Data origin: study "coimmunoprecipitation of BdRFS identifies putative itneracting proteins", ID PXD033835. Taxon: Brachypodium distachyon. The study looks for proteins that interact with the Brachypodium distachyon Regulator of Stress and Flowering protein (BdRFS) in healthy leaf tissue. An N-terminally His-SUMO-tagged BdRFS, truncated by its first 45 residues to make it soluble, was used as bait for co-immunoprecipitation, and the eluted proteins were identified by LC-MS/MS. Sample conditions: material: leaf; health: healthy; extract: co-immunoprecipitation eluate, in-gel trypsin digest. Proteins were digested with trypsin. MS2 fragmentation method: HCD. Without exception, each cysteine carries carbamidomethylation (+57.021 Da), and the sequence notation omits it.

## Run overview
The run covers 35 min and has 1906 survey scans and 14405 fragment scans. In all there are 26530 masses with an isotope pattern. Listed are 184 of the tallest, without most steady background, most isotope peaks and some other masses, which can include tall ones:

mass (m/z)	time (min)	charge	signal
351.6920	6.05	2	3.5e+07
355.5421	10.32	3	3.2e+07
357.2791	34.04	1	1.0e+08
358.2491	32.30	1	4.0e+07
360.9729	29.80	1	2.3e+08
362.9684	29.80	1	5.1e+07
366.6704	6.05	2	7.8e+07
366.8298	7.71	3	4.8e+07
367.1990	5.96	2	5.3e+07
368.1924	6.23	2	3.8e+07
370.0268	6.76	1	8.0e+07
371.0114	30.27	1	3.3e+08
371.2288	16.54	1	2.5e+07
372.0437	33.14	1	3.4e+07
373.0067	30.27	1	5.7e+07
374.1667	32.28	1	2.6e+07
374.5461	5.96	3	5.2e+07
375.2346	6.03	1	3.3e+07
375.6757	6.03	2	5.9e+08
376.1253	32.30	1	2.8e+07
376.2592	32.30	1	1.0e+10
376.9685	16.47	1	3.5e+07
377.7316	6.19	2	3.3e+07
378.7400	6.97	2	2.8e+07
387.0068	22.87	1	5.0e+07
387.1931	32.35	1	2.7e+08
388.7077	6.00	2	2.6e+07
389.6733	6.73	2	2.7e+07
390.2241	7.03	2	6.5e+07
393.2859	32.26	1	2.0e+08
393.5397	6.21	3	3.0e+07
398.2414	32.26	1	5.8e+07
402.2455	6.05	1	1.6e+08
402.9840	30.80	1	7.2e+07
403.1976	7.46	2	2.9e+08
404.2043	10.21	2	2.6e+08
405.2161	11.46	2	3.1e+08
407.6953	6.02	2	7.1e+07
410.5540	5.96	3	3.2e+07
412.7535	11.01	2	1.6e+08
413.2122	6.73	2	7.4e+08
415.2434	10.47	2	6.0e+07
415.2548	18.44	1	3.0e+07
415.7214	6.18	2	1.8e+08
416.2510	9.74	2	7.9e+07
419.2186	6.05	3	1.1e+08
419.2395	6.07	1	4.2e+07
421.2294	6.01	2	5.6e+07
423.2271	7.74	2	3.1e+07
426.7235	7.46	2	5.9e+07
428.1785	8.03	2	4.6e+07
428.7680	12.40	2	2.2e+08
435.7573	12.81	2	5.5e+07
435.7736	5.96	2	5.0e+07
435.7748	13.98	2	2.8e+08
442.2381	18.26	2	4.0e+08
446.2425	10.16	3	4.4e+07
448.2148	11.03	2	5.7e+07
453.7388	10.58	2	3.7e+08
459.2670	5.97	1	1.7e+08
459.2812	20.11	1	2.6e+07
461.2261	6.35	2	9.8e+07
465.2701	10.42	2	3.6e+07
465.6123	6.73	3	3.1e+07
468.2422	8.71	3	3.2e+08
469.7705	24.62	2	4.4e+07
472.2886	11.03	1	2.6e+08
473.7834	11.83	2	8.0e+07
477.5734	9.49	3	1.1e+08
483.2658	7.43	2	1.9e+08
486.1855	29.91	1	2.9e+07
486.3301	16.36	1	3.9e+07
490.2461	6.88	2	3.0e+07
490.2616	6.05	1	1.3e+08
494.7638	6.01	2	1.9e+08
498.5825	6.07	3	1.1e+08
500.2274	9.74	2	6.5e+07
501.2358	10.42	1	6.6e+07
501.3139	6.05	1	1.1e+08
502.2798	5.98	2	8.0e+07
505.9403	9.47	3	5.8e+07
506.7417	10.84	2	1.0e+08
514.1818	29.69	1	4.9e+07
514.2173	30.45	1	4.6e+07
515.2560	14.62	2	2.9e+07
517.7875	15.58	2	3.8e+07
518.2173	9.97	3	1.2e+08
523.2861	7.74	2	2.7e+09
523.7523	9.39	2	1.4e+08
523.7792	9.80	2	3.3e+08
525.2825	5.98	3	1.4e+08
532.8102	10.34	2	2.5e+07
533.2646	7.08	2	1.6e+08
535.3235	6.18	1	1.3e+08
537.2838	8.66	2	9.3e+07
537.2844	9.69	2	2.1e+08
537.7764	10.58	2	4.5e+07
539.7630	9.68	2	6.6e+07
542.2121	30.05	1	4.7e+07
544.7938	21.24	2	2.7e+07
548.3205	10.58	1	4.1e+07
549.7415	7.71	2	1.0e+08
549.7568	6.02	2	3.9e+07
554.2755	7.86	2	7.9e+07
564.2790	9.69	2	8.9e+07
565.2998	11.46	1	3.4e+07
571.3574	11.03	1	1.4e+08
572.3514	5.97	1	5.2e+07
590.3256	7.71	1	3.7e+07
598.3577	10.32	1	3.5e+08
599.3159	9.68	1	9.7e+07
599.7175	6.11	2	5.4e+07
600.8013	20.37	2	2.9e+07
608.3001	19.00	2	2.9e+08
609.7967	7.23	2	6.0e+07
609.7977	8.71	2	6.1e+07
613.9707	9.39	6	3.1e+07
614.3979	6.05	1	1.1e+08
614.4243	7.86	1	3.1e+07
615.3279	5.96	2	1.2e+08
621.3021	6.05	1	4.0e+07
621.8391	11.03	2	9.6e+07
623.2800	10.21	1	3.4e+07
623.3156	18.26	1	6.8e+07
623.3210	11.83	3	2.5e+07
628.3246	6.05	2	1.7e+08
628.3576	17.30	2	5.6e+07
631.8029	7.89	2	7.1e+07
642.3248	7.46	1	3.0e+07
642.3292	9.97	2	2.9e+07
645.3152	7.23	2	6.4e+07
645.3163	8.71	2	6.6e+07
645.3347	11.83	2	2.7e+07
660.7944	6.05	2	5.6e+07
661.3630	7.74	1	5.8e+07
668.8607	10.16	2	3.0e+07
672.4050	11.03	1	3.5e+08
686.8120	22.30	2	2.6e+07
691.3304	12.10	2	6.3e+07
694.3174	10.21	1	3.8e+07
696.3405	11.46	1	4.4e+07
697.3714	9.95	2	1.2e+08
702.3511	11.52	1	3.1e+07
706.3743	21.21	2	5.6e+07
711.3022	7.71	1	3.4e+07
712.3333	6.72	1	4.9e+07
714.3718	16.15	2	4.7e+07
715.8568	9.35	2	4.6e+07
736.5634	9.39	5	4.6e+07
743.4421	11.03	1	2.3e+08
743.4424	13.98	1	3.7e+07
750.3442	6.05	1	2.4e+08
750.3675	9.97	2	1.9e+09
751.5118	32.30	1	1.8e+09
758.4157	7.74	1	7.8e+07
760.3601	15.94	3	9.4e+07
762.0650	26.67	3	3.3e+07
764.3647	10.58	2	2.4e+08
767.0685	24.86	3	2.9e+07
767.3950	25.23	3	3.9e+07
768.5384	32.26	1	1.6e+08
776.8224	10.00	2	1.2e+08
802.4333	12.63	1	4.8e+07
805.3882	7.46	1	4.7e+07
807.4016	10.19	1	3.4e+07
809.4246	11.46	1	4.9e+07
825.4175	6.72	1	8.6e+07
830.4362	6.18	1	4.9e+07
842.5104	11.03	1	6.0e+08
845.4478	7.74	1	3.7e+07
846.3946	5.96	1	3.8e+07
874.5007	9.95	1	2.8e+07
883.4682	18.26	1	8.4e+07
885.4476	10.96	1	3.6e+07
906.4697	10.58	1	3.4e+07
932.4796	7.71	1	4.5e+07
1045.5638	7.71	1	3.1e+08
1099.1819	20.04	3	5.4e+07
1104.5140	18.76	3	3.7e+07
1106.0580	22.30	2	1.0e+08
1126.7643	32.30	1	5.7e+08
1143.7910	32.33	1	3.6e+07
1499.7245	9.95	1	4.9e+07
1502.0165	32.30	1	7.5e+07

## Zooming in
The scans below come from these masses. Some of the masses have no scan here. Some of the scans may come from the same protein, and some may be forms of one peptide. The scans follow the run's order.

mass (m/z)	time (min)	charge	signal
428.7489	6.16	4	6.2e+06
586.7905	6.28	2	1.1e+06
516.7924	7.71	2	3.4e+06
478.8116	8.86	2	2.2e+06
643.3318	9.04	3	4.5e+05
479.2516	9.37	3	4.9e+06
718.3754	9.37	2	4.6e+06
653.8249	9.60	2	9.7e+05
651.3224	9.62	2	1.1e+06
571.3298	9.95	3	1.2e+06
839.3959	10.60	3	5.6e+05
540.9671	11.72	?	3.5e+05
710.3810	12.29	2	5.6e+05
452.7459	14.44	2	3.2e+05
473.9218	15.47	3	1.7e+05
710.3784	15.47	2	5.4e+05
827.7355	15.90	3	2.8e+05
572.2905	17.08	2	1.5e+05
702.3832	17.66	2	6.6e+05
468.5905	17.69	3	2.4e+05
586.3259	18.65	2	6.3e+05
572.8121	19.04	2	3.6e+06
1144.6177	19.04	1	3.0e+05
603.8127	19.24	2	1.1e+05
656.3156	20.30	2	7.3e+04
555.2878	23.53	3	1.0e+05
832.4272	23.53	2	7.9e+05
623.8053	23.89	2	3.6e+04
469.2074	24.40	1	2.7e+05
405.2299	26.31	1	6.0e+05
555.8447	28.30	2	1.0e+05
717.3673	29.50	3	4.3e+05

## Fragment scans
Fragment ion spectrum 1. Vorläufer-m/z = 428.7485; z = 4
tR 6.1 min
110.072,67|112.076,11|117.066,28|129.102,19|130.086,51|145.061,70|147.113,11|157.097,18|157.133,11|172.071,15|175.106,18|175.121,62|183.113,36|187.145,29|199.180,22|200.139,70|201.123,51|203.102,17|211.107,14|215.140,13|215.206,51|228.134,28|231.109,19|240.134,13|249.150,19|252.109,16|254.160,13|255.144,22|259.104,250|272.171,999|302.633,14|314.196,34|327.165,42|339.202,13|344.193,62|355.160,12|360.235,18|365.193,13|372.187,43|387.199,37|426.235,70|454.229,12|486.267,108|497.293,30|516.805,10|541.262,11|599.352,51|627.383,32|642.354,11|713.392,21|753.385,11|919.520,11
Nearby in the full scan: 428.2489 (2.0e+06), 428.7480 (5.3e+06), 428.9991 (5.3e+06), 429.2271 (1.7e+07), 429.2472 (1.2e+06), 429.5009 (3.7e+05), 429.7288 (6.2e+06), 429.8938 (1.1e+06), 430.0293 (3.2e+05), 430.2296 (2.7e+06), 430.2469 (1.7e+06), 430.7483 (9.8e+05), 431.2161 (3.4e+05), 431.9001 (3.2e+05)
Candidate sequences:
  TTLLNHILTAHHGKR - 90%
Peak identities:
| m/z | ion |
|---|---|
| 110.07 | H immonium |
| 175.12 | y(1) |
| 497.29 | y(4) |
| 249.15 | y(4)²⁺ |
| 360.24 | y(3) |
| 175.11 | a(2) |
| 203.10 | b(2) |
| 642.35 | y(11)²⁺ |
| 919.52 | y(8) |
| 516.81 | y(9)²⁺ |

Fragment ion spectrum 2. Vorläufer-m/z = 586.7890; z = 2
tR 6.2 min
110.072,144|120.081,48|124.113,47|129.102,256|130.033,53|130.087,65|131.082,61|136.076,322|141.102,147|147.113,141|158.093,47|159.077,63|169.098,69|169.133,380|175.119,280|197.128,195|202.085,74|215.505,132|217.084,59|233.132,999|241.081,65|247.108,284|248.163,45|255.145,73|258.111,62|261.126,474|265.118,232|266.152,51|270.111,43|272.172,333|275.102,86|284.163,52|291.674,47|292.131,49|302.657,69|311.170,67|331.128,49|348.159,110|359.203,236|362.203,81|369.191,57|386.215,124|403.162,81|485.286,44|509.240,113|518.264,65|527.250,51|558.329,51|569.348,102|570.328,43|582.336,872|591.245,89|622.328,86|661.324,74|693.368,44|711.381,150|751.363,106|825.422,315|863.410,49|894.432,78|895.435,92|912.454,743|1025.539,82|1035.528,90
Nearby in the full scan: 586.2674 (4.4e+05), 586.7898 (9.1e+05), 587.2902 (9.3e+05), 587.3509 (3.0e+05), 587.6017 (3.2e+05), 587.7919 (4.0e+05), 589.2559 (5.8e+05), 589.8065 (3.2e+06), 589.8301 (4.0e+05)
Candidate sequences:
  M[+15.9949]LSNEPVNPR - 99%
Peak identities:
| m/z | ion |
|---|---|
| 233.13 | a(2) |
| 582.34 | y(5) |
| 912.45 | y(8) |
| 261.13 | b(2) |
| 272.17 | y(2) |
| 825.42 | y(7) |
| 175.12 | y(1) |
| 197.13 | b(2)-CH4SO |
| 711.38 | y(6) |
| 386.22 | y(3) |
| 348.16 | b(3) |
| 895.44 | y(8)-NH3 |
| 591.25 | b(5) |
| 1025.54 | y(9) |
| 255.15 | y(2)-NH3 |
| 311.17 | int(PVN) |
| 369.19 | y(3)-NH3 |
| 284.16 | b(3)-CH4SO |
| 527.25 | b(5)-CH4SO |
| 331.13 | int(SNE) |
| 158.09 | y(1)-NH3 |
| 291.67 | y(5)²⁺ |
| 693.37 | y(6)-H2O |
| 485.29 | y(4) |

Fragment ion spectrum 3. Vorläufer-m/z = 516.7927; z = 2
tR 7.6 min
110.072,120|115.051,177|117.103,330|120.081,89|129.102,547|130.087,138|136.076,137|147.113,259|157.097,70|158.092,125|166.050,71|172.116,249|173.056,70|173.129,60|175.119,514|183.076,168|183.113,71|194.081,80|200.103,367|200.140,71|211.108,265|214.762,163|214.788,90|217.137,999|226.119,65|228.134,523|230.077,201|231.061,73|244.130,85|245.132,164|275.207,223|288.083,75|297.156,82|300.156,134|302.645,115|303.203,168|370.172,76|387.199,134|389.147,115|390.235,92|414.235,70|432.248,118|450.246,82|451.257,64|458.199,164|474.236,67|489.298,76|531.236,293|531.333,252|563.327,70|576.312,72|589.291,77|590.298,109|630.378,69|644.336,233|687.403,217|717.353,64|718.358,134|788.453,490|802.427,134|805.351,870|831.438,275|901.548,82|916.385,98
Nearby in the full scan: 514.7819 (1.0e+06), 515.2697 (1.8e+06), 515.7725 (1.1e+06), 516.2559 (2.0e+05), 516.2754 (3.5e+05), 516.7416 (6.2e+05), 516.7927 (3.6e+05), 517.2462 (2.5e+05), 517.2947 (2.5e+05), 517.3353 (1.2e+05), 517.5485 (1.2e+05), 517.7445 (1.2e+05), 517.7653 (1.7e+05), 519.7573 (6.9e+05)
Candidate sequences:
  MIGELVDKK - 99%
Peak identities:
| m/z | ion |
|---|---|
| 217.14 | a(2) |
| 129.10 | y(1)-H2O |
| 788.45 | y(7) |
| 147.11 | y(1) |
| 275.21 | y(2) |
| 245.13 | b(2) |
| 130.09 | y(1)-NH3 |
| 300.16 | int(IGE) |
| 390.24 | y(3) |
| 489.30 | y(4) |

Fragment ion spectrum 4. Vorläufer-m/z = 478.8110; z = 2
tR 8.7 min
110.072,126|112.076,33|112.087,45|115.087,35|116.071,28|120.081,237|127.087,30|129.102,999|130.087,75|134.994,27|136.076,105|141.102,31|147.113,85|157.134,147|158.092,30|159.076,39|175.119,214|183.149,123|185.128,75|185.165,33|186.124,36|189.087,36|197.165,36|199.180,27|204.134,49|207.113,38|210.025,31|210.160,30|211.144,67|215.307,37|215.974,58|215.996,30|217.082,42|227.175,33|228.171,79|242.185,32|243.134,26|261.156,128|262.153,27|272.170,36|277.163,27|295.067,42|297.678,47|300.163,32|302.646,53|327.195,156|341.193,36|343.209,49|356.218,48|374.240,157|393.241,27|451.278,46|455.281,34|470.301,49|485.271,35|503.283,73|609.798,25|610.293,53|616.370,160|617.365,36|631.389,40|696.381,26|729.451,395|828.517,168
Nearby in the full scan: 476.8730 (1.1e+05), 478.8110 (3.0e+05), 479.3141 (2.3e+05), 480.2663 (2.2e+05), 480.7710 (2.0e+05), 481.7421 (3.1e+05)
Candidate sequences:
  KVLENLIK - 90%
Peak identities:
| m/z | ion |
|---|---|
| 129.10 | y(1)-H2O |
| 729.45 | y(6) |
| 828.52 | y(7) |
| 616.37 | y(5) |
| 147.11 | y(1) |
| 228.17 | b(2) |
| 130.09 | y(1)-NH3 |
| 211.14 | b(2)-NH3 |
| 470.30 | b(4) |
| 356.22 | y(6)-H2O²⁺ |
| 242.19 | y(2)-H2O |
| 210.16 | b(2)-H2O |

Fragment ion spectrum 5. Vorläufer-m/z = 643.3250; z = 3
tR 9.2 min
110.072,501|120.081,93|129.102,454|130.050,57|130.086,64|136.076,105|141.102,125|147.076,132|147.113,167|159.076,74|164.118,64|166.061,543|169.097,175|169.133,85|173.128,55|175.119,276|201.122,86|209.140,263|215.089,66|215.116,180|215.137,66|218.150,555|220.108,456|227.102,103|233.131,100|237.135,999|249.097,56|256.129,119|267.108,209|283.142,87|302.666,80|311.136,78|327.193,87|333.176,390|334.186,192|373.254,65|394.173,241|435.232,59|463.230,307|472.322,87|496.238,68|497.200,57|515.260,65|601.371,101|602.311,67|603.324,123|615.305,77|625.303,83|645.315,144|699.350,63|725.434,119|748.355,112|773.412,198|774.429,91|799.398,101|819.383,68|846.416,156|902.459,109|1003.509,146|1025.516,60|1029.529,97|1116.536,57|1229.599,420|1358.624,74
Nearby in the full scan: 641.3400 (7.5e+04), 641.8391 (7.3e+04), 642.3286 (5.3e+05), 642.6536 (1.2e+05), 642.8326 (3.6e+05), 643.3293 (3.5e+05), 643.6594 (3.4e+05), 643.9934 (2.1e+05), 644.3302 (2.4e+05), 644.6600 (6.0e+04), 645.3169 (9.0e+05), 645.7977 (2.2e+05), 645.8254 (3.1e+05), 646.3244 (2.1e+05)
Candidate sequences:
  VHPVHEPETEGDEVVVR - 99%
Peak identities:
| m/z | ion |
|---|---|
| 237.14 | b(2) |
| 110.07 | H immonium |
| 1229.60 | y(11) |
| 463.23 | b(8)²⁺ |
| 175.12 | y(1) |
| 209.14 | a(2) |
| 773.41 | y(7) |
| 334.19 | b(3) |
| 846.42 | y(15)²⁺ |
| 1003.51 | y(9) |
| 748.36 | y(13)²⁺ |
| 902.46 | y(8) |
| 601.37 | y(5) |
| 472.32 | y(4) |
| 615.31 | y(11)²⁺ |
| 1358.62 | y(12) |
| 373.25 | y(3) |
| 699.35 | b(6) |

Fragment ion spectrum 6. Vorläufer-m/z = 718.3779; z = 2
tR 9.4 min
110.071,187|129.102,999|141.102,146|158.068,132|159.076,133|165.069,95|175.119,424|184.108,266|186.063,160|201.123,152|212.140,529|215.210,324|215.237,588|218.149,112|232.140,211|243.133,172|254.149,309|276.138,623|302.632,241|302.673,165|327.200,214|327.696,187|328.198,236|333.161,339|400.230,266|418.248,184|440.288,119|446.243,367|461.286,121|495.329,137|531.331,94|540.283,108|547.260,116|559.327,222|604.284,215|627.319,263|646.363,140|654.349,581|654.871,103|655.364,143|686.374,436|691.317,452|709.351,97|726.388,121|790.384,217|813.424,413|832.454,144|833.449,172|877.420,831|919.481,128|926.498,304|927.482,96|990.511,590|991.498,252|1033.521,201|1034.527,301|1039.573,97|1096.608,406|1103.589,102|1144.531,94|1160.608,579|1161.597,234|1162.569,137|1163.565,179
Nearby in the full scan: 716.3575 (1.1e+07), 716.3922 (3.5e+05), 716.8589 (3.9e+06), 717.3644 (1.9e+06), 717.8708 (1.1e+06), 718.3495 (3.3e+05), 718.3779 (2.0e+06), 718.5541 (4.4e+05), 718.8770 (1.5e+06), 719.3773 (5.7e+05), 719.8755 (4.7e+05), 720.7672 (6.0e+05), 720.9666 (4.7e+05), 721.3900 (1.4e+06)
Candidate sequences:
  M[+15.9949]KGLLSVSGM[+15.9949]PQR - 99%
Peak identities:
| m/z | ion |
|---|---|
| 877.42 | y(8) |
| 276.14 | b(2) |
| 990.51 | y(9) |
| 1160.61 | y(11) |
| 212.14 | b(2)-CH4SO |
| 691.32 | y(6) |
| 686.37 | p-CH4SO²⁺ |
| 175.12 | y(1) |
| 813.42 | y(8)-CH4SO |
| 1096.61 | y(11)-CH4SO |
| 446.24 | b(4) |
| 333.16 | b(3) |
| 400.23 | y(3) |
| 627.32 | y(6)-CH4SO |
| 559.33 | b(5) |
| 790.38 | y(7) |
| 604.28 | y(5) |
| 418.25 | a(4) |
| 832.45 | b(8) |
| 646.36 | b(6) |
| 495.33 | b(5)-CH4SO |
| 726.39 | y(7)-CH4SO |
| 547.26 | y(4) |
| 1103.59 | y(10) |
| 531.33 | a(5) |

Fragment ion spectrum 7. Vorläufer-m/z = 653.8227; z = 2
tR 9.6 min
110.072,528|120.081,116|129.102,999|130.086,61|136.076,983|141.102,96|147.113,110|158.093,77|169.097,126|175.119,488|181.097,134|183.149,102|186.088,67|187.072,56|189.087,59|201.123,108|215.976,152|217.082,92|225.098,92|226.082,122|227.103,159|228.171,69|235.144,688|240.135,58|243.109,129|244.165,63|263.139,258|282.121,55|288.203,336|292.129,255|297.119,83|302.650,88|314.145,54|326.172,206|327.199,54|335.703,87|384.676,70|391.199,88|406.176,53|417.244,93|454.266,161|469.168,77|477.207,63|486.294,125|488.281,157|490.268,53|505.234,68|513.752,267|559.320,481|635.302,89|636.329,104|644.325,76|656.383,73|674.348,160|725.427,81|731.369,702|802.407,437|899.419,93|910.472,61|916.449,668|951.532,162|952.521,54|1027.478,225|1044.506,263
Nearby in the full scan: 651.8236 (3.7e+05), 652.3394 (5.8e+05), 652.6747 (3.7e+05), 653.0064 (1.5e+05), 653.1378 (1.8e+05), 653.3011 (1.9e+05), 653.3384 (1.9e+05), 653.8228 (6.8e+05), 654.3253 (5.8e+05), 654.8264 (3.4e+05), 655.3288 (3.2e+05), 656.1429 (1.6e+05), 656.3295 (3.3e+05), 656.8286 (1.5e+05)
Candidate sequences:
  QNASGAFDVELR - 25%
  none of these - 75%
Peak identities:
| m/z | ion |
|---|---|
| 175.12 | y(1) |
| 288.20 | y(2) |
| 243.11 | b(2) |
| 226.08 | b(2)-NH3 |
| 120.08 | F immonium |
| 417.24 | y(3) |
| 225.10 | b(2)-H2O |
| 297.12 | b(3)-NH3 |
| 158.09 | y(1)-NH3 |
| 314.15 | b(3) |

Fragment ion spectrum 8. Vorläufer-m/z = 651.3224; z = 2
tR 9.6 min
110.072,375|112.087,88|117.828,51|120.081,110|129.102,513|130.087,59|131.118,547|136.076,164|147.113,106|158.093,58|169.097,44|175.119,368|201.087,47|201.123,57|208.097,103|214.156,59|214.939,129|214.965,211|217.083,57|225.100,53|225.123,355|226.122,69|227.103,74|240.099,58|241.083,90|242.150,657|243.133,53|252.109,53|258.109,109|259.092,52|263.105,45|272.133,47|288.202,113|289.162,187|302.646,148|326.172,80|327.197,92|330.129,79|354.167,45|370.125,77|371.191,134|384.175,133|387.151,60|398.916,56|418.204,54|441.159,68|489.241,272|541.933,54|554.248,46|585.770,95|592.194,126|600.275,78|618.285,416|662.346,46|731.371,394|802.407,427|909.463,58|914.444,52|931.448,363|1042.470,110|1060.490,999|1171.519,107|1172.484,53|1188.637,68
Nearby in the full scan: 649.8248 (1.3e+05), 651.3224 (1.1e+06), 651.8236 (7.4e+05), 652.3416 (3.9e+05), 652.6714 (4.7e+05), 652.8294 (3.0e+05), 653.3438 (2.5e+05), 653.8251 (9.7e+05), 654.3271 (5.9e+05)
Candidate sequences:
  LQEEAIEAENR - 99%
Peak identities:
| m/z | ion |
|---|---|
| 1060.49 | y(9) |
| 242.15 | b(2) |
| 802.41 | y(7) |
| 618.29 | y(5) |
| 731.37 | y(6) |
| 175.12 | y(1) |
| 931.45 | y(8) |
| 225.12 | b(2)-NH3 |
| 489.24 | y(4) |
| 289.16 | y(2) |
| 371.19 | b(3) |
| 258.11 | int(QE) |
| 1171.52 | y(10)-NH3 |
| 585.77 | y(10)-H2O²⁺ |
| 241.08 | int(EE-H2O) |
| 112.09 | R-NH3 immonium |
| 330.13 | int(EEA) |
| 600.28 | y(5)-H2O |
| 387.15 | int(QEE) |
| 214.16 | a(2) |
| 240.10 | int(QE-H2O) |
| 158.09 | y(1)-NH3 |
| 418.20 | y(3) |
| 243.13 | int(IE) |
| 259.09 | int(EE) |
| 272.13 | y(2)-NH3 |
| 201.09 | int(EA) |
| 554.25 | b(5)-NH3 |
| 354.17 | b(3)-NH3 |

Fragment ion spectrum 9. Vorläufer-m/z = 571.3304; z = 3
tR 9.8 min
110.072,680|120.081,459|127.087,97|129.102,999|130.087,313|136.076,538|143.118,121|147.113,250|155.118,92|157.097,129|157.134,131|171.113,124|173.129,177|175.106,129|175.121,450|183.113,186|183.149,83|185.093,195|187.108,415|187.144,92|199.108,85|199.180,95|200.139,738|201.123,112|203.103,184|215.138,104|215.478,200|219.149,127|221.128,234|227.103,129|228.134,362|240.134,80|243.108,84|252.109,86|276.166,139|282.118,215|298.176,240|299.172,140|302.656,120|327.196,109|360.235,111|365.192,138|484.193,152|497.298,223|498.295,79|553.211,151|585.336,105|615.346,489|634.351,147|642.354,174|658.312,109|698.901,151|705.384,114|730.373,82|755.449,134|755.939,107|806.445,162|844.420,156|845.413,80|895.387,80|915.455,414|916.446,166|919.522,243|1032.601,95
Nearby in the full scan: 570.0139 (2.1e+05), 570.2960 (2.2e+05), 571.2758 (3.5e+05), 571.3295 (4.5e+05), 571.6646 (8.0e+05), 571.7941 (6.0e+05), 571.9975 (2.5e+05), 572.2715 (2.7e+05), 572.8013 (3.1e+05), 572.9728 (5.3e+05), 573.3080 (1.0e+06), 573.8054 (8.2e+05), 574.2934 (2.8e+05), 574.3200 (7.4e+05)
The same neutral mass as scan 1, at another charge, but 4 min later. Recurring here: that scan's b(2), y(1), y(3), y(4), y(8) and y(11)²⁺.
Candidate sequences:
  TTLLNHILTAHHGKR - 99%
Peak identities:
| m/z | ion |
|---|---|
| 110.07 | H immonium |
| 175.12 | y(1) |
| 919.52 | y(8) |
| 298.18 | b(3)-H2O |
| 497.30 | y(4) |
| 185.09 | b(2)-H2O |
| 203.10 | b(2) |
| 642.35 | y(11)²⁺ |
| 806.45 | y(7) |
| 698.90 | y(12)²⁺ |
| 634.35 | y(5) |
| 365.19 | int(LNH) |
| 755.45 | y(13)²⁺ |
| 175.11 | a(2) |
| 705.38 | y(6) |
| 360.24 | y(3) |
| 585.34 | y(10)²⁺ |
| 1032.60 | y(9) |

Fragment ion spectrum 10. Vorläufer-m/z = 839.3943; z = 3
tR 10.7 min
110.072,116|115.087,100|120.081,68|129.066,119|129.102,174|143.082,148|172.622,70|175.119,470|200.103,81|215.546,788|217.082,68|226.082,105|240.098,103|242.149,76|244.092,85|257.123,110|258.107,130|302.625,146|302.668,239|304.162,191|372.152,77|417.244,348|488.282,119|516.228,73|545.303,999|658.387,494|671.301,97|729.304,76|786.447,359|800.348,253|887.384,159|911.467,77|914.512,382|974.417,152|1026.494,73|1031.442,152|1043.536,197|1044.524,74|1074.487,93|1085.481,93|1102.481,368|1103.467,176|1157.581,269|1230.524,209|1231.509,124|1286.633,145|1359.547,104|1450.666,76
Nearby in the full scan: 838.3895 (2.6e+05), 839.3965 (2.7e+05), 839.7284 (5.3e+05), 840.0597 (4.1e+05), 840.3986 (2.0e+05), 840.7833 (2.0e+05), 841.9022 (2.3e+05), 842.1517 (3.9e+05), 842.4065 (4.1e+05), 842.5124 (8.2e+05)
Candidate sequences:
  AAENREESSGAQENEQQLGALER - 99%
Peak identities:
| m/z | ion |
|---|---|
| 545.30 | y(5) |
| 658.39 | y(6) |
| 175.12 | y(1) |
| 914.51 | y(8) |
| 1102.48 | b(11) |
| 786.45 | y(7) |
| 417.24 | y(3) |
| 1157.58 | y(10) |
| 800.35 | b(7) |
| 1230.52 | b(12) |
| 1043.54 | y(9) |
| 304.16 | y(2) |
| 887.38 | b(8) |
| 1031.44 | b(10) |
| 974.42 | b(9) |
| 143.08 | b(2) |
| 1286.63 | y(11) |
| 258.11 | int(QE) |
| 488.28 | y(4) |
| 129.07 | int(GA) |
| 257.12 | int(QQ) |
| 226.08 | int(EN-H2O) |
| 240.10 | int(QE-H2O) |
| 115.09 | a(2) |
| 1074.49 | a(11) |
| 244.09 | int(EN) |
| 200.10 | int(AQ) |
| 372.15 | int(QEN) |
| 242.15 | int(QL) |
| 516.23 | b(10)²⁺ |
| 217.08 | int(ES) |

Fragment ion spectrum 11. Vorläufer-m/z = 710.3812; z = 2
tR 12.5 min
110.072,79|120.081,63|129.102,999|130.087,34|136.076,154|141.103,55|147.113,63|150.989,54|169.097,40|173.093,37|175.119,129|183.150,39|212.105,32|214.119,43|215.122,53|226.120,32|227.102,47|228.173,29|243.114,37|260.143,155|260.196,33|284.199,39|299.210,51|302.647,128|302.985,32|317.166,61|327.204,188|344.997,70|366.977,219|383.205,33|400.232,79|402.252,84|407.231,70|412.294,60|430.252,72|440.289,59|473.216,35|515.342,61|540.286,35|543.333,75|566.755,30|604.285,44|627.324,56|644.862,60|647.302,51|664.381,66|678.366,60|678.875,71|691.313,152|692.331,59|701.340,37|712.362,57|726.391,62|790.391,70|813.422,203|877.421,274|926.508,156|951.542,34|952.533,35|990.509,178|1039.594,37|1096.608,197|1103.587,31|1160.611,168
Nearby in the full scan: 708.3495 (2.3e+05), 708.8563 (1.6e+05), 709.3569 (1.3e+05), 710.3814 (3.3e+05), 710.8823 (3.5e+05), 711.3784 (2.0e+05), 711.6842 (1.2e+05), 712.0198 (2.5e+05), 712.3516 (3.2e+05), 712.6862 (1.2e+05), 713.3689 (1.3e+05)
Against scan 6, this peptide measures about 15.99 Da lighter. Shared peaks include scan 6's y(3), y(5), y(6), y(7), y(8), y(9), y(10) and y(11). Moved by the same mass: scan 6's b(2) to 260.14, b(3) to 317.17, b(4) to 430.25, b(5) to 543.33.
Candidate sequences:
  MKGLLSVSGM[+15.9949]PQR - 99%
Peak identities:
| m/z | ion |
|---|---|
| 877.42 | y(8) |
| 813.42 | y(8)-CH4SO |
| 1096.61 | y(11)-CH4SO |
| 990.51 | y(9) |
| 1160.61 | y(11) |
| 926.51 | y(9)-CH4SO |
| 260.14 | b(2) |
| 691.31 | y(6) |
| 175.12 | y(1) |
| 402.25 | a(4) |
| 400.23 | y(3) |
| 543.33 | b(5) |
| 430.25 | b(4) |
| 790.39 | y(7) |
| 726.39 | y(7)-CH4SO |
| 515.34 | a(5) |
| 317.17 | b(3) |
| 412.29 | int(KGLL) |
| 644.86 | y(12)²⁺ |
| 627.32 | y(6)-CH4SO |
| 299.21 | int(KGL) |
| 604.29 | y(5) |
| 284.20 | int(GLL) |
| 1039.59 | y(10)-CH4SO |
| 243.11 | b(2)-NH3 |
| 540.29 | y(5)-CH4SO |
| 383.21 | y(3)-NH3 |
| 1103.59 | y(10) |

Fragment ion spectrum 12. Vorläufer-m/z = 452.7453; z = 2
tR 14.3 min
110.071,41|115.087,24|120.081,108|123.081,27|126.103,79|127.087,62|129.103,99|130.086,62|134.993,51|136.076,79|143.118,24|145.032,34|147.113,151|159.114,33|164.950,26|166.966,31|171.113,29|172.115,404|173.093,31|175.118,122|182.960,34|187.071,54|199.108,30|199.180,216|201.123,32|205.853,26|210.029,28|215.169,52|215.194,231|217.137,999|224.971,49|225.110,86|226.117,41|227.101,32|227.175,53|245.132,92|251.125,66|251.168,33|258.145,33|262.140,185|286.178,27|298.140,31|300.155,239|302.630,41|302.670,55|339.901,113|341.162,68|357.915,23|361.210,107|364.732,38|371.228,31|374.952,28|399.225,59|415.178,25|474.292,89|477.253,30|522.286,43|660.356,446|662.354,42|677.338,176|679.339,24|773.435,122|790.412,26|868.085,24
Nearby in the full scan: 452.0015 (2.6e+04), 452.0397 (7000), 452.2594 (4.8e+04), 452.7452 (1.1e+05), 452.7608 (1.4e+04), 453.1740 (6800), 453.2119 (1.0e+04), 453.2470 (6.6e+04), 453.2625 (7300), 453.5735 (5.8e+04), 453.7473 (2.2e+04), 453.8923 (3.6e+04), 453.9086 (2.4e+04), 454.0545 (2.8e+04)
Relative to scan 3, this peptide measures about 128.09 Da lighter. The peaks in common include scan 3's b(2) and y(1). Shifted by that mass: that scan's y(3) to 262.14 (y(2) here), y(4) to 361.21 (y(3) here), y(7) to 660.36 (y(6) here).
Candidate sequences:
  MIGELVDK - 99%
Peak identities:
| m/z | ion |
|---|---|
| 217.14 | a(2) |
| 660.36 | y(6) |
| 300.16 | int(IGE) |
| 262.14 | y(2) |
| 147.11 | y(1) |
| 773.44 | y(7) |
| 361.21 | y(3) |
| 129.10 | y(1)-H2O |
| 245.13 | b(2) |
| 474.29 | y(4) |
| 130.09 | y(1)-NH3 |
| 399.23 | int(GELV) |

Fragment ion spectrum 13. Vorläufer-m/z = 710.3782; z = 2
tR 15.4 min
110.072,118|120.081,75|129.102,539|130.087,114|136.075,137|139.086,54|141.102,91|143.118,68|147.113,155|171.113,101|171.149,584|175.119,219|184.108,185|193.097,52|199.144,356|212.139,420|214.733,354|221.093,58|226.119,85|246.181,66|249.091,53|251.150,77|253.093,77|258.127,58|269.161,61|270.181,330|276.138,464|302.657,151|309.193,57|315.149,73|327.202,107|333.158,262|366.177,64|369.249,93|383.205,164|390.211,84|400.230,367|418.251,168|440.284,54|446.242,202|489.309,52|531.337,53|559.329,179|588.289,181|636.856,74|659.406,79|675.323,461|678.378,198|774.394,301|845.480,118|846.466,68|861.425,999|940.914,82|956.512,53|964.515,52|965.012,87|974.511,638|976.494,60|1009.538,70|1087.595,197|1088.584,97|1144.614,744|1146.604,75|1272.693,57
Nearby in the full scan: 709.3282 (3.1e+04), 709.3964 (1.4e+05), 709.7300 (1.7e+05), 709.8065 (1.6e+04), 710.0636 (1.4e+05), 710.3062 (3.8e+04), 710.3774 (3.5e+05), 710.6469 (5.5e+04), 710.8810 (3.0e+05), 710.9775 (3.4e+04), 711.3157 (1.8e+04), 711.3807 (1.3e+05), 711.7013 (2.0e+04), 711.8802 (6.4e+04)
Relative to scan 6, this peptide measures about 16.00 Da lighter. The peaks in common include scan 6's b(2), b(3), b(4), b(5), y(1) and y(3). Moved by the same mass: that scan's y(5) to 588.29, y(6) to 675.32, y(7) to 774.39, y(8) to 861.43, y(9) to 974.51.
Candidate sequences:
  M[+15.9949]KGLLSVSGMPQR - 99%
Peak identities:
| m/z | ion |
|---|---|
| 861.43 | y(8) |
| 1144.61 | y(11) |
| 974.51 | y(9) |
| 276.14 | b(2) |
| 675.32 | y(6) |
| 212.14 | b(2)-CH4SO |
| 400.23 | y(3) |
| 774.39 | y(7) |
| 333.16 | b(3) |
| 175.12 | y(1) |
| 446.24 | b(4) |
| 678.38 | p-CH4SO²⁺ |
| 1087.60 | y(10) |
| 588.29 | y(5) |
| 559.33 | b(5) |
| 418.25 | a(4) |
| 383.21 | y(3)-NH3 |
| 171.11 | int(GL) |
| 226.12 | int(PQ) |
| 636.86 | y(12)²⁺ |
| 315.15 | b(3)-H2O |
| 143.12 | int(GL-CO) |
| 269.16 | b(3)-CH4SO |
| 258.13 | b(2)-H2O |
| 1272.69 | y(12) |

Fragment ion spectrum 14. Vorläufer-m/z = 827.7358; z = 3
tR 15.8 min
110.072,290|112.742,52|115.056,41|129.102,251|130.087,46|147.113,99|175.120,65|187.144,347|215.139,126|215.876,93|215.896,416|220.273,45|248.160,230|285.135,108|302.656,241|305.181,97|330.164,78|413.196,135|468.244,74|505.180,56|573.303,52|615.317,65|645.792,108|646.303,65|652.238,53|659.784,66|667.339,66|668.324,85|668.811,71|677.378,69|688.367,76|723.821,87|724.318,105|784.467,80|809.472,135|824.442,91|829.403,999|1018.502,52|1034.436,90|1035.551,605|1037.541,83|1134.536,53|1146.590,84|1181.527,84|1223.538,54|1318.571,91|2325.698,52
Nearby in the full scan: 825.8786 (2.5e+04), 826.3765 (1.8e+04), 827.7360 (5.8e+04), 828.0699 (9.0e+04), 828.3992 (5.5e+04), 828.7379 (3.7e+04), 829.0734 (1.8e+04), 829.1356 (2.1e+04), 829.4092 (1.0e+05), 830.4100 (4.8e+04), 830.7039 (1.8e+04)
Candidate sequences:
  TLDTVHHDDFHQPNFGTASITK - 99%
Peak identities:
| m/z | ion |
|---|---|
| 1035.55 | y(10) |
| 187.14 | a(2) |
| 110.07 | H immonium |
| 129.10 | y(1)-H2O |
| 248.16 | y(2) |
| 413.20 | b(4)-H2O |
| 215.14 | b(2) |
| 285.14 | int(FH) |
| 724.32 | b(12)²⁺ isotope |
| 147.11 | y(1) |
| 1318.57 | b(11) |
| 824.44 | y(8) |
| 1034.44 | b(9) |
| 723.82 | b(12)²⁺ |
| 1146.59 | y(11)-NH3 |
| 1181.53 | b(10) |
| 330.16 | b(3) |
| 677.38 | y(7) |
| 659.78 | b(11)²⁺ |
| 667.34 | b(6) |
| 505.18 | int(HHDD) |
| 573.30 | y(11)-H2O²⁺ |
| 1018.50 | y(10)-NH3 |
| 130.09 | y(1)-NH3 |

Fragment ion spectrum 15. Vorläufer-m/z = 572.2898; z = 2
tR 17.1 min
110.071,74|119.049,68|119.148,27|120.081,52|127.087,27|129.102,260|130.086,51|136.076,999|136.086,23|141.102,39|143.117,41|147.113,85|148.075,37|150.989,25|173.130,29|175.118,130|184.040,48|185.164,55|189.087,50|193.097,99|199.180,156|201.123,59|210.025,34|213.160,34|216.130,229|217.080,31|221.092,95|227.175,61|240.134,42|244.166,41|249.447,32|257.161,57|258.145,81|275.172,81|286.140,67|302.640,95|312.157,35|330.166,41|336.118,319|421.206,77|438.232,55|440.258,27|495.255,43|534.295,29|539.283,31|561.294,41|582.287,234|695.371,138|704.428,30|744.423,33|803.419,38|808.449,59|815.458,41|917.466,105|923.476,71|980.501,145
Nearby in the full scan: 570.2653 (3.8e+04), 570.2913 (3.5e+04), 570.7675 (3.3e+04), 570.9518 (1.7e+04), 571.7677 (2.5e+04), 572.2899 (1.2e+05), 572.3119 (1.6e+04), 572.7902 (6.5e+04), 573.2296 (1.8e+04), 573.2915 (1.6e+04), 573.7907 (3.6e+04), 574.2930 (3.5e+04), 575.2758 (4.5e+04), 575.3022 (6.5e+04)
Candidate sequences:
  YGDLLSGYQK - 99%
Peak identities:
| m/z | ion |
|---|---|
| 136.08 | Y immonium |
| 336.12 | b(3) |
| 129.10 | y(1)-H2O |
| 582.29 | y(5) |
| 199.18 | int(LL-CO) |
| 980.50 | y(9) |
| 695.37 | y(6) |
| 193.10 | a(2) |
| 221.09 | b(2) |
| 147.11 | y(1) |
| 275.17 | y(2) |
| 258.15 | y(2)-NH3 |
| 421.21 | y(3)-NH3 |
| 923.48 | y(8) |
| 286.14 | int(GDL) |
| 227.18 | int(LL) |
| 808.45 | y(7) |
| 201.12 | int(LS) |
| 257.16 | y(2)-H2O |
| 438.23 | y(3) |
| 130.09 | y(1)-NH3 |
| 495.26 | y(4) |
| 173.13 | int(LS-CO) |

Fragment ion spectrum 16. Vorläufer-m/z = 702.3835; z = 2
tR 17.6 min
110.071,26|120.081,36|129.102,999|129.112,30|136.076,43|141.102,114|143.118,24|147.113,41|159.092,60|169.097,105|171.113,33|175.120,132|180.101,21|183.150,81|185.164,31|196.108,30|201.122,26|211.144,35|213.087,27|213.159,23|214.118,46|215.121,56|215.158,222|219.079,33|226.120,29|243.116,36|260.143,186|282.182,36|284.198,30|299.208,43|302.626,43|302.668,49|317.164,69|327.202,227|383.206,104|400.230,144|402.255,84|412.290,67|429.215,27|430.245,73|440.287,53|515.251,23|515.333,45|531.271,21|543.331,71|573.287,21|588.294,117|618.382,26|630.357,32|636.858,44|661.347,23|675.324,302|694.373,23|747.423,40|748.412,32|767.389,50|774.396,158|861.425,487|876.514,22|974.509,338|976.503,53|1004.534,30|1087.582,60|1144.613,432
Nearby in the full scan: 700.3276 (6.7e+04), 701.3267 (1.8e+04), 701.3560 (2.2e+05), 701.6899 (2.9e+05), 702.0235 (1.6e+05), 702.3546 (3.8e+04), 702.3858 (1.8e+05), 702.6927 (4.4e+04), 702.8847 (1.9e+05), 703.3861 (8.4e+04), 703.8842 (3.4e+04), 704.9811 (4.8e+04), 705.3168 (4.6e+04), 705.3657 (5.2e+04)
Compared with scan 13, this peptide measures about 15.99 Da lighter. The peaks in common include scan 13's y(5), y(6), y(7), y(8), y(9), y(10), y(11) and y(12)²⁺. Shifted by that mass: that scan's b(2) to 260.14, b(3) to 317.16, b(4) to 430.25, b(5) to 543.33.
Candidate sequences:
  MKGLLSVSGMPQR - 99%
Peak identities:
| m/z | ion |
|---|---|
| 861.43 | y(8) |
| 1144.61 | y(11) |
| 974.51 | y(9) |
| 675.32 | y(6) |
| 260.14 | b(2) |
| 774.40 | y(7) |
| 400.23 | y(3) |
| 175.12 | y(1) |
| 588.29 | y(5) |
| 383.21 | y(3)-NH3 |
| 402.26 | a(4) |
| 430.25 | b(4) |
| 543.33 | b(5) |
| 317.16 | b(3) |
| 412.29 | int(KGLL) |
| 1087.58 | y(10) |
| 515.33 | a(5) |
| 636.86 | y(12)²⁺ |
| 299.21 | int(KGL) |
| 243.12 | b(2)-NH3 |
| 171.11 | int(GL) |
| 630.36 | b(6) |
| 129.11 | R immonium |
| 1004.53 | b(10) |
| 284.20 | int(GLL) |
| 226.12 | int(PQ) |
| 201.12 | int(LS) |
| 143.12 | int(GL-CO) |
| 531.27 | y(4) |

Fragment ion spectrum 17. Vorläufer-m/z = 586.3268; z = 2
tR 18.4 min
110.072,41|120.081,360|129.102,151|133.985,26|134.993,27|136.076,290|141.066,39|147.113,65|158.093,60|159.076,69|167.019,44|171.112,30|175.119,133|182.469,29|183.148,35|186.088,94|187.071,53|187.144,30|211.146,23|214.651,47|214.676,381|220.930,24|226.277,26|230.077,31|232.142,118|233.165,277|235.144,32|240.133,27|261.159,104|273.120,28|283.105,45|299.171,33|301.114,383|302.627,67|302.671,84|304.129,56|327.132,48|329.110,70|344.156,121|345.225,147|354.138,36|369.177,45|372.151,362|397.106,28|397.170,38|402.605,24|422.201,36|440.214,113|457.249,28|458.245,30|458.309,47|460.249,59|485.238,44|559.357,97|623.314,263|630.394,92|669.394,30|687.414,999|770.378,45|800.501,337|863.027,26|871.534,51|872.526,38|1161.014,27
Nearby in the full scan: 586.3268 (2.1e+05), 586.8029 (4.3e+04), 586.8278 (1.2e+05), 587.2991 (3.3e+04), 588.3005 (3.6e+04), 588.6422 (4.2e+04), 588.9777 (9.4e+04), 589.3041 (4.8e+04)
Candidate sequences:
  ADNAIGATLIGR - 99%
Peak identities:
| m/z | ion |
|---|---|
| 687.41 | y(7) |
| 301.11 | b(3) |
| 372.15 | b(4) |
| 800.50 | y(8) |
| 345.23 | y(3) |
| 175.12 | y(1) |
| 344.16 | a(4) |
| 232.14 | y(2) |
| 559.36 | y(5) |
| 186.09 | int(NA) |
| 630.39 | y(6) |
| 159.08 | a(2) |
| 158.09 | y(1)-NH3 |
| 187.07 | b(2) |
| 871.53 | y(9) |
| 458.31 | y(4) |
| 283.11 | b(3)-H2O |
| 485.24 | b(5) |
| 354.14 | b(4)-H2O |
| 299.17 | int(NAI) |
| 230.08 | int(DN) |
| 171.11 | int(IG) |
| 273.12 | a(3) |

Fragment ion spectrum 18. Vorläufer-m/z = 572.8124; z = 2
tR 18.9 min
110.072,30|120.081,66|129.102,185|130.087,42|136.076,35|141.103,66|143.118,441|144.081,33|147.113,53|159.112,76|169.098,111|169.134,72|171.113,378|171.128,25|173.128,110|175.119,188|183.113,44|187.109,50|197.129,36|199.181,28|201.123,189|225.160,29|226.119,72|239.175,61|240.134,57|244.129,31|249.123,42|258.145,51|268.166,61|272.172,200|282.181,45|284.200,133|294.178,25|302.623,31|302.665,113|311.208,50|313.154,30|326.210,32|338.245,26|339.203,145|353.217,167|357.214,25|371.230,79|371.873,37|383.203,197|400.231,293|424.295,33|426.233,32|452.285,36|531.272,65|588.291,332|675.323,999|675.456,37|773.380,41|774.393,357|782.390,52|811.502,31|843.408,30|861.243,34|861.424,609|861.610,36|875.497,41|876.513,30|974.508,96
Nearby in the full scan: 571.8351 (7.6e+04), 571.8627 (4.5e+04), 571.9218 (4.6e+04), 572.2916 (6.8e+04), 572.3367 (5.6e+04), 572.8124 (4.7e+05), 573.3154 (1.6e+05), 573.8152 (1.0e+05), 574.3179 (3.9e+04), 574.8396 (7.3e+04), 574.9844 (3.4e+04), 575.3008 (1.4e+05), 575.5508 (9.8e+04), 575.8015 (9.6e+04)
Relative to scan 16, this peptide measures about 259.14 Da lighter. Shared peaks include that scan's y(1), y(3), y(4), y(5), y(6), y(7), y(8) and y(9).
Candidate sequences:
  GLLSVSGMPQR - 99%
Peak identities:
| m/z | ion |
|---|---|
| 675.32 | y(6) |
| 861.42 | y(8) |
| 143.12 | a(2) |
| 171.11 | b(2) |
| 774.39 | y(7) |
| 588.29 | y(5) |
| 400.23 | y(3) |
| 383.20 | y(3)-NH3 |
| 201.12 | int(LS) |
| 175.12 | y(1) |
| 353.22 | b(4)-H2O |
| 284.20 | b(3) |
| 169.10 | int(SV-H2O) |
| 173.13 | int(LS-CO) |
| 974.51 | y(9) |
| 371.23 | b(4) |
| 159.11 | int(SV-CO) |
| 226.12 | int(PQ) |
| 531.27 | y(4) |
| 187.11 | int(SV) |
| 183.11 | int(LS-H2O) |
| 452.29 | b(5)-H2O |
| 244.13 | int(VSG) |
| 843.41 | y(8)-H2O |

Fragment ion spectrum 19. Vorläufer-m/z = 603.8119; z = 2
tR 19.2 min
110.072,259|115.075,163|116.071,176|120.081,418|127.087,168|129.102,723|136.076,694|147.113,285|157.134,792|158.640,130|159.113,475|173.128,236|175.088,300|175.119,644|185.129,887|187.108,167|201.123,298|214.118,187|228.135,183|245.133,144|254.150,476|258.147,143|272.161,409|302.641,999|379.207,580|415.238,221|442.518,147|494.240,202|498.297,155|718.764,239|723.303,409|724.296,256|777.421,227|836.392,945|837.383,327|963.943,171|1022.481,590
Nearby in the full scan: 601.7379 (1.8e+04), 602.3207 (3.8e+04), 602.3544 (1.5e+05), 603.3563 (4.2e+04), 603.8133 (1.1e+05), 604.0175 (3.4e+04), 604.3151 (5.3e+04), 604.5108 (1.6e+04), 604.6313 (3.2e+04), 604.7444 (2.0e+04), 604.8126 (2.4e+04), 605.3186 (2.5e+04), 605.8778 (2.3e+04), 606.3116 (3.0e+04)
Candidate sequences:
  LASVLNDDGFR - 99%
Peak identities:
| m/z | ion |
|---|---|
| 836.39 | y(7) |
| 185.13 | b(2) |
| 157.13 | a(2) |
| 175.12 | y(1) |
| 1022.48 | y(9) |
| 379.21 | y(3) |
| 254.15 | b(3)-H2O |
| 159.11 | int(SV-CO) |
| 120.08 | F immonium |
| 723.30 | y(6) |
| 272.16 | b(3) |
| 494.24 | y(4) |
| 228.14 | int(LN) |
| 187.11 | int(SV) |
| 258.15 | int(ASV) |

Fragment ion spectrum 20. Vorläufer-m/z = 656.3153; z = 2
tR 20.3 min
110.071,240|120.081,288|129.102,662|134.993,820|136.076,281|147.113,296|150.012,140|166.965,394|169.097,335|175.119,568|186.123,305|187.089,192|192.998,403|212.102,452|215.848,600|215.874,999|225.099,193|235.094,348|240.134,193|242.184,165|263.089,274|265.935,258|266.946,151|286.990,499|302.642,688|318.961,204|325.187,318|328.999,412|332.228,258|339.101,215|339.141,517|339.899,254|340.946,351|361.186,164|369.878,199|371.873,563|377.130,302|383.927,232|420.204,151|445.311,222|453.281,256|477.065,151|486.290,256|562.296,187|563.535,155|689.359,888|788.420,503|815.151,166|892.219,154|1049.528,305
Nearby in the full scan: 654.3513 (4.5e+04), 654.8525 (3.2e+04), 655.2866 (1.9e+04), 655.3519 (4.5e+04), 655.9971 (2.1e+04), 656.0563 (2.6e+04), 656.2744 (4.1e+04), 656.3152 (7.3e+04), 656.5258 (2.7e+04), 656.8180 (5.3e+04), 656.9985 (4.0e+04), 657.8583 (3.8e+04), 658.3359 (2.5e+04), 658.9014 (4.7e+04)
Candidate sequences:
  MMNFVSAGVEAR - 90%
Peak identities:
| m/z | ion |
|---|---|
| 689.36 | y(7) |
| 175.12 | y(1) |
| 788.42 | y(8) |
| 235.09 | a(2) |
| 1049.53 | y(10) |
| 377.13 | b(3) |
| 120.08 | F immonium |
| 263.09 | b(2) |
| 361.19 | int(NFV) |

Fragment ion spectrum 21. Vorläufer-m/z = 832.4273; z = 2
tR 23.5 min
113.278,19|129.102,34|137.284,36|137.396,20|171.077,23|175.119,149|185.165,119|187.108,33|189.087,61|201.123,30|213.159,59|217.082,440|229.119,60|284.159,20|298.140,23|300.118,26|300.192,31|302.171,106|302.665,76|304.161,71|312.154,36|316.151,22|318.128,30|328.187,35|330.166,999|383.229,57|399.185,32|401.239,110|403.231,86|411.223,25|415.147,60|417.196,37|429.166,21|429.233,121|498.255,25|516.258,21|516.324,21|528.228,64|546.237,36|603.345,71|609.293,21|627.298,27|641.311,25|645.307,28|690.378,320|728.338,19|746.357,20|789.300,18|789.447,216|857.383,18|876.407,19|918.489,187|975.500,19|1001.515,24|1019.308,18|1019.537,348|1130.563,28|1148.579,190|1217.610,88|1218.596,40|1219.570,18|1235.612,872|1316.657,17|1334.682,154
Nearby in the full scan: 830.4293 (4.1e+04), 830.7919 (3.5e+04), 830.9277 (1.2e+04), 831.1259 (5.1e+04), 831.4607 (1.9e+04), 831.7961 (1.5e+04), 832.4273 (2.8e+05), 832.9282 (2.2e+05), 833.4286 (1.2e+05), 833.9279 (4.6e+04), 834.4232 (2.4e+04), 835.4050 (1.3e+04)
Candidate sequences:
  TDLVSETEVSSLVER - 99%
Peak identities:
| m/z | ion |
|---|---|
| 330.17 | b(3) |
| 1235.61 | y(11) |
| 217.08 | b(2) |
| 1019.54 | y(9) |
| 690.38 | y(6) |
| 789.45 | y(7) |
| 1148.58 | y(10) |
| 918.49 | y(8) |
| 1334.68 | y(12) |
| 175.12 | y(1) |
| 429.23 | b(4) |
| 185.17 | int(LV-CO) |
| 401.24 | a(4) |
| 302.17 | a(3) |
| 1217.61 | y(11)-H2O |
| 403.23 | y(3) |
| 603.35 | y(5) |
| 304.16 | y(2) |
| 189.09 | a(2) |
| 229.12 | int(DL) |
| 213.16 | int(LV) |
| 1218.60 | y(11)-NH3 |
| 417.20 | int(VSET) |
| 312.15 | b(3)-H2O |
| 328.19 | int(DLV) |
| 187.11 | int(VS) |
| 300.19 | int(LVS) |
| 318.13 | int(SET) |
| 201.12 | int(SL) |
| 645.31 | b(6) |
| 1130.56 | y(10)-H2O |
| 627.30 | b(6)-H2O |
| 300.12 | int(SET-H2O) |
| 498.26 | b(5)-H2O |
| 411.22 | b(4)-H2O |
| 298.14 | int(VSE-H2O) |
| 316.15 | int(VSE) |
| 746.36 | b(7) |
| 857.38 | b(8)-H2O |

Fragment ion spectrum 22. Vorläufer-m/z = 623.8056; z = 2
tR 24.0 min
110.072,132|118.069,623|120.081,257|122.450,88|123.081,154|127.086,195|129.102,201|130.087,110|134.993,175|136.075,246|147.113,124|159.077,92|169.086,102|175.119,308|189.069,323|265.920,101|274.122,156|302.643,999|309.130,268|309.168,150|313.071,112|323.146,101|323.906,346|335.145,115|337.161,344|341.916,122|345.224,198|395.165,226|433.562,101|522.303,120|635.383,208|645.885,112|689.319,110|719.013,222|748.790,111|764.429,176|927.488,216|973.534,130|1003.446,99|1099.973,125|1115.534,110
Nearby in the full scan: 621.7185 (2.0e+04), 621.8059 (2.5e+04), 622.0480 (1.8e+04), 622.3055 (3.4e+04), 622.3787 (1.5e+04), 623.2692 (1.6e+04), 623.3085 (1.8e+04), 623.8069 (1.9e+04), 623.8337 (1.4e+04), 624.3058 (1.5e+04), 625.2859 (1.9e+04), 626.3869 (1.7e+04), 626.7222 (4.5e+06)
Candidate sequences:
  MGMYEIYIAR - 99%
Peak identities:
| m/z | ion |
|---|---|
| 189.07 | b(2) |
| 175.12 | y(1) |
| 136.08 | Y immonium |
| 927.49 | y(7) |
| 635.38 | y(5) |
| 764.43 | y(6) |
| 522.30 | y(4) |

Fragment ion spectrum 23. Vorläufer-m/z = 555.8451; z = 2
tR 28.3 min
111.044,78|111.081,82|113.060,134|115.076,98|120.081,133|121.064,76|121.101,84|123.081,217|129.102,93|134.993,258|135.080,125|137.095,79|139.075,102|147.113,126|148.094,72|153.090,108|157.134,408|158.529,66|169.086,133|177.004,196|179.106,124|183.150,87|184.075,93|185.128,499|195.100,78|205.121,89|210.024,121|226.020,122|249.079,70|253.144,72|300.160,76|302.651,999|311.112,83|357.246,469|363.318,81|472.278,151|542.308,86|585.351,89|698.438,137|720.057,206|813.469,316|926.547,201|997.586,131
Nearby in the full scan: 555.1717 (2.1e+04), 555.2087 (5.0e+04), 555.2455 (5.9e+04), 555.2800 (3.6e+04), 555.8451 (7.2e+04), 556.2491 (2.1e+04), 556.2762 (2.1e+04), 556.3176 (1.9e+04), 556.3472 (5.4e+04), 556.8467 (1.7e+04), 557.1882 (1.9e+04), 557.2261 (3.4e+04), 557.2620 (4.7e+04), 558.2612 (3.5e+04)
Candidate sequences:
  IAIDLLDPIK - 99%
Peak identities:
| m/z | ion |
|---|---|
| 185.13 | b(2) |
| 357.25 | y(3) |
| 157.13 | a(2) |
| 813.47 | y(7) |
| 926.55 | y(8) |
| 472.28 | y(4) |
| 698.44 | y(6) |
| 997.59 | y(9) |
| 147.11 | y(1) |
| 129.10 | y(1)-H2O |
| 585.35 | y(5) |

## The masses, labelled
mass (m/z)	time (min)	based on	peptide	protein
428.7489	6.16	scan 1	TTLLNHILTAHHGKR	CobW C-terminal domain-containing protein (I1IDJ6)
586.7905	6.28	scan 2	M[+15.9949]LSNEPVNPR	Phospholipase D (I1HCG5)
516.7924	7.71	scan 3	MIGELVDKK	CobW C-terminal domain-containing protein (I1IDJ6)
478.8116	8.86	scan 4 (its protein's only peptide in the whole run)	KVLENLIK	RRM domain-containing protein (A0A0Q3N7L1) (rests on one peptide)
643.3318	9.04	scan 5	VHPVHEPETEGDEVVVR	Uncharacterized protein (I1HQQ6)
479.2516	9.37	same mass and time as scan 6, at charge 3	M[+15.9949]KGLLSVSGM[+15.9949]PQR	CobW C-terminal domain-containing protein (I1IDJ6)
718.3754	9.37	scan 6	M[+15.9949]KGLLSVSGM[+15.9949]PQR	CobW C-terminal domain-containing protein (I1IDJ6)
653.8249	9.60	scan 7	QNASGAFDVELR (only a guess)	-
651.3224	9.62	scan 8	LQEEAIEAENR	Cell division cycle 5-like protein (I1IIB3)
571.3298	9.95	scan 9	TTLLNHILTAHHGKR	CobW C-terminal domain-containing protein (I1IDJ6)
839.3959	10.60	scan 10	AAENREESSGAQENEQQLGALER	Pre-mRNA-splicing factor SYF1 (I1GRS4)
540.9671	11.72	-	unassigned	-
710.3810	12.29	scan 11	MKGLLSVSGM[+15.9949]PQR	CobW C-terminal domain-containing protein (I1IDJ6)
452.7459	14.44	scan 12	MIGELVDK	CobW C-terminal domain-containing protein (I1IDJ6)
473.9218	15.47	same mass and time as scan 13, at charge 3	M[+15.9949]KGLLSVSGMPQR	CobW C-terminal domain-containing protein (I1IDJ6)
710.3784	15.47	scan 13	M[+15.9949]KGLLSVSGMPQR	CobW C-terminal domain-containing protein (I1IDJ6)
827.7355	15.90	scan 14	TLDTVHHDDFHQPNFGTASITK	Phospholipase D (I1HCG5)
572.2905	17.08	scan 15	YGDLLSGYQK	Cell division cycle 5-like protein (I1IIB3)
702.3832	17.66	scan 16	MKGLLSVSGMPQR	CobW C-terminal domain-containing protein (I1IDJ6)
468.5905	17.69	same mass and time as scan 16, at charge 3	MKGLLSVSGMPQR	CobW C-terminal domain-containing protein (I1IDJ6)
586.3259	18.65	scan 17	ADNAIGATLIGR	Phospholipase D (I1HCG5)
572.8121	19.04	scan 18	GLLSVSGMPQR	CobW C-terminal domain-containing protein (I1IDJ6)
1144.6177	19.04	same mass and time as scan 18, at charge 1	GLLSVSGMPQR	CobW C-terminal domain-containing protein (I1IDJ6)
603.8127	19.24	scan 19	LASVLNDDGFR	Pre-mRNA-splicing factor SYF1 (I1GRS4)
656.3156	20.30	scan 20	MMNFVSAGVEAR	Pre-mRNA-splicing factor SYF1 (I1GRS4)
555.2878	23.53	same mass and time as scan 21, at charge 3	TDLVSETEVSSLVER	CobW C-terminal domain-containing protein (I1IDJ6)
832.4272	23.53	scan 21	TDLVSETEVSSLVER	CobW C-terminal domain-containing protein (I1IDJ6)
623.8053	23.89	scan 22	MGMYEIYIAR	Pre-mRNA-splicing factor SYF1 (I1GRS4)
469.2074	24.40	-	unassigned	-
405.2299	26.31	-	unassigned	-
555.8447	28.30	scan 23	IAIDLLDPIK	L-ascorbate peroxidase (I1I9A3)
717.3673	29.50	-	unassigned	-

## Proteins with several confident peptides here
- Scans 1, 3, 6, 9, 11, 12, 13, 16, 18 and 21: 6 peptides of CobW C-terminal domain-containing protein (LOC100836558, I1IDJ6). These scans cover residues 100-114, 161-169, 248-262 and 377-389 of its 440 residues.
- Scans 2, 14 and 17: 3 peptides of Phospholipase D (LOC100826235, I1HCG5). These scans cover residues 69-78, 100-111 and 378-399 of its 811 residues.
- Scans 8 and 15: 2 peptides of Cell division cycle 5-like protein (LOC100830760, I1IIB3). These scans cover residues 788-797 and 811-821 of its 982 residues.
- Scans 10, 19, 20 and 22: 4 peptides of Pre-mRNA-splicing factor SYF1 (LOC100840289, I1GRS4). These scans cover residues 222-232, 680-689, 852-863 and 909-931 of its 937 residues.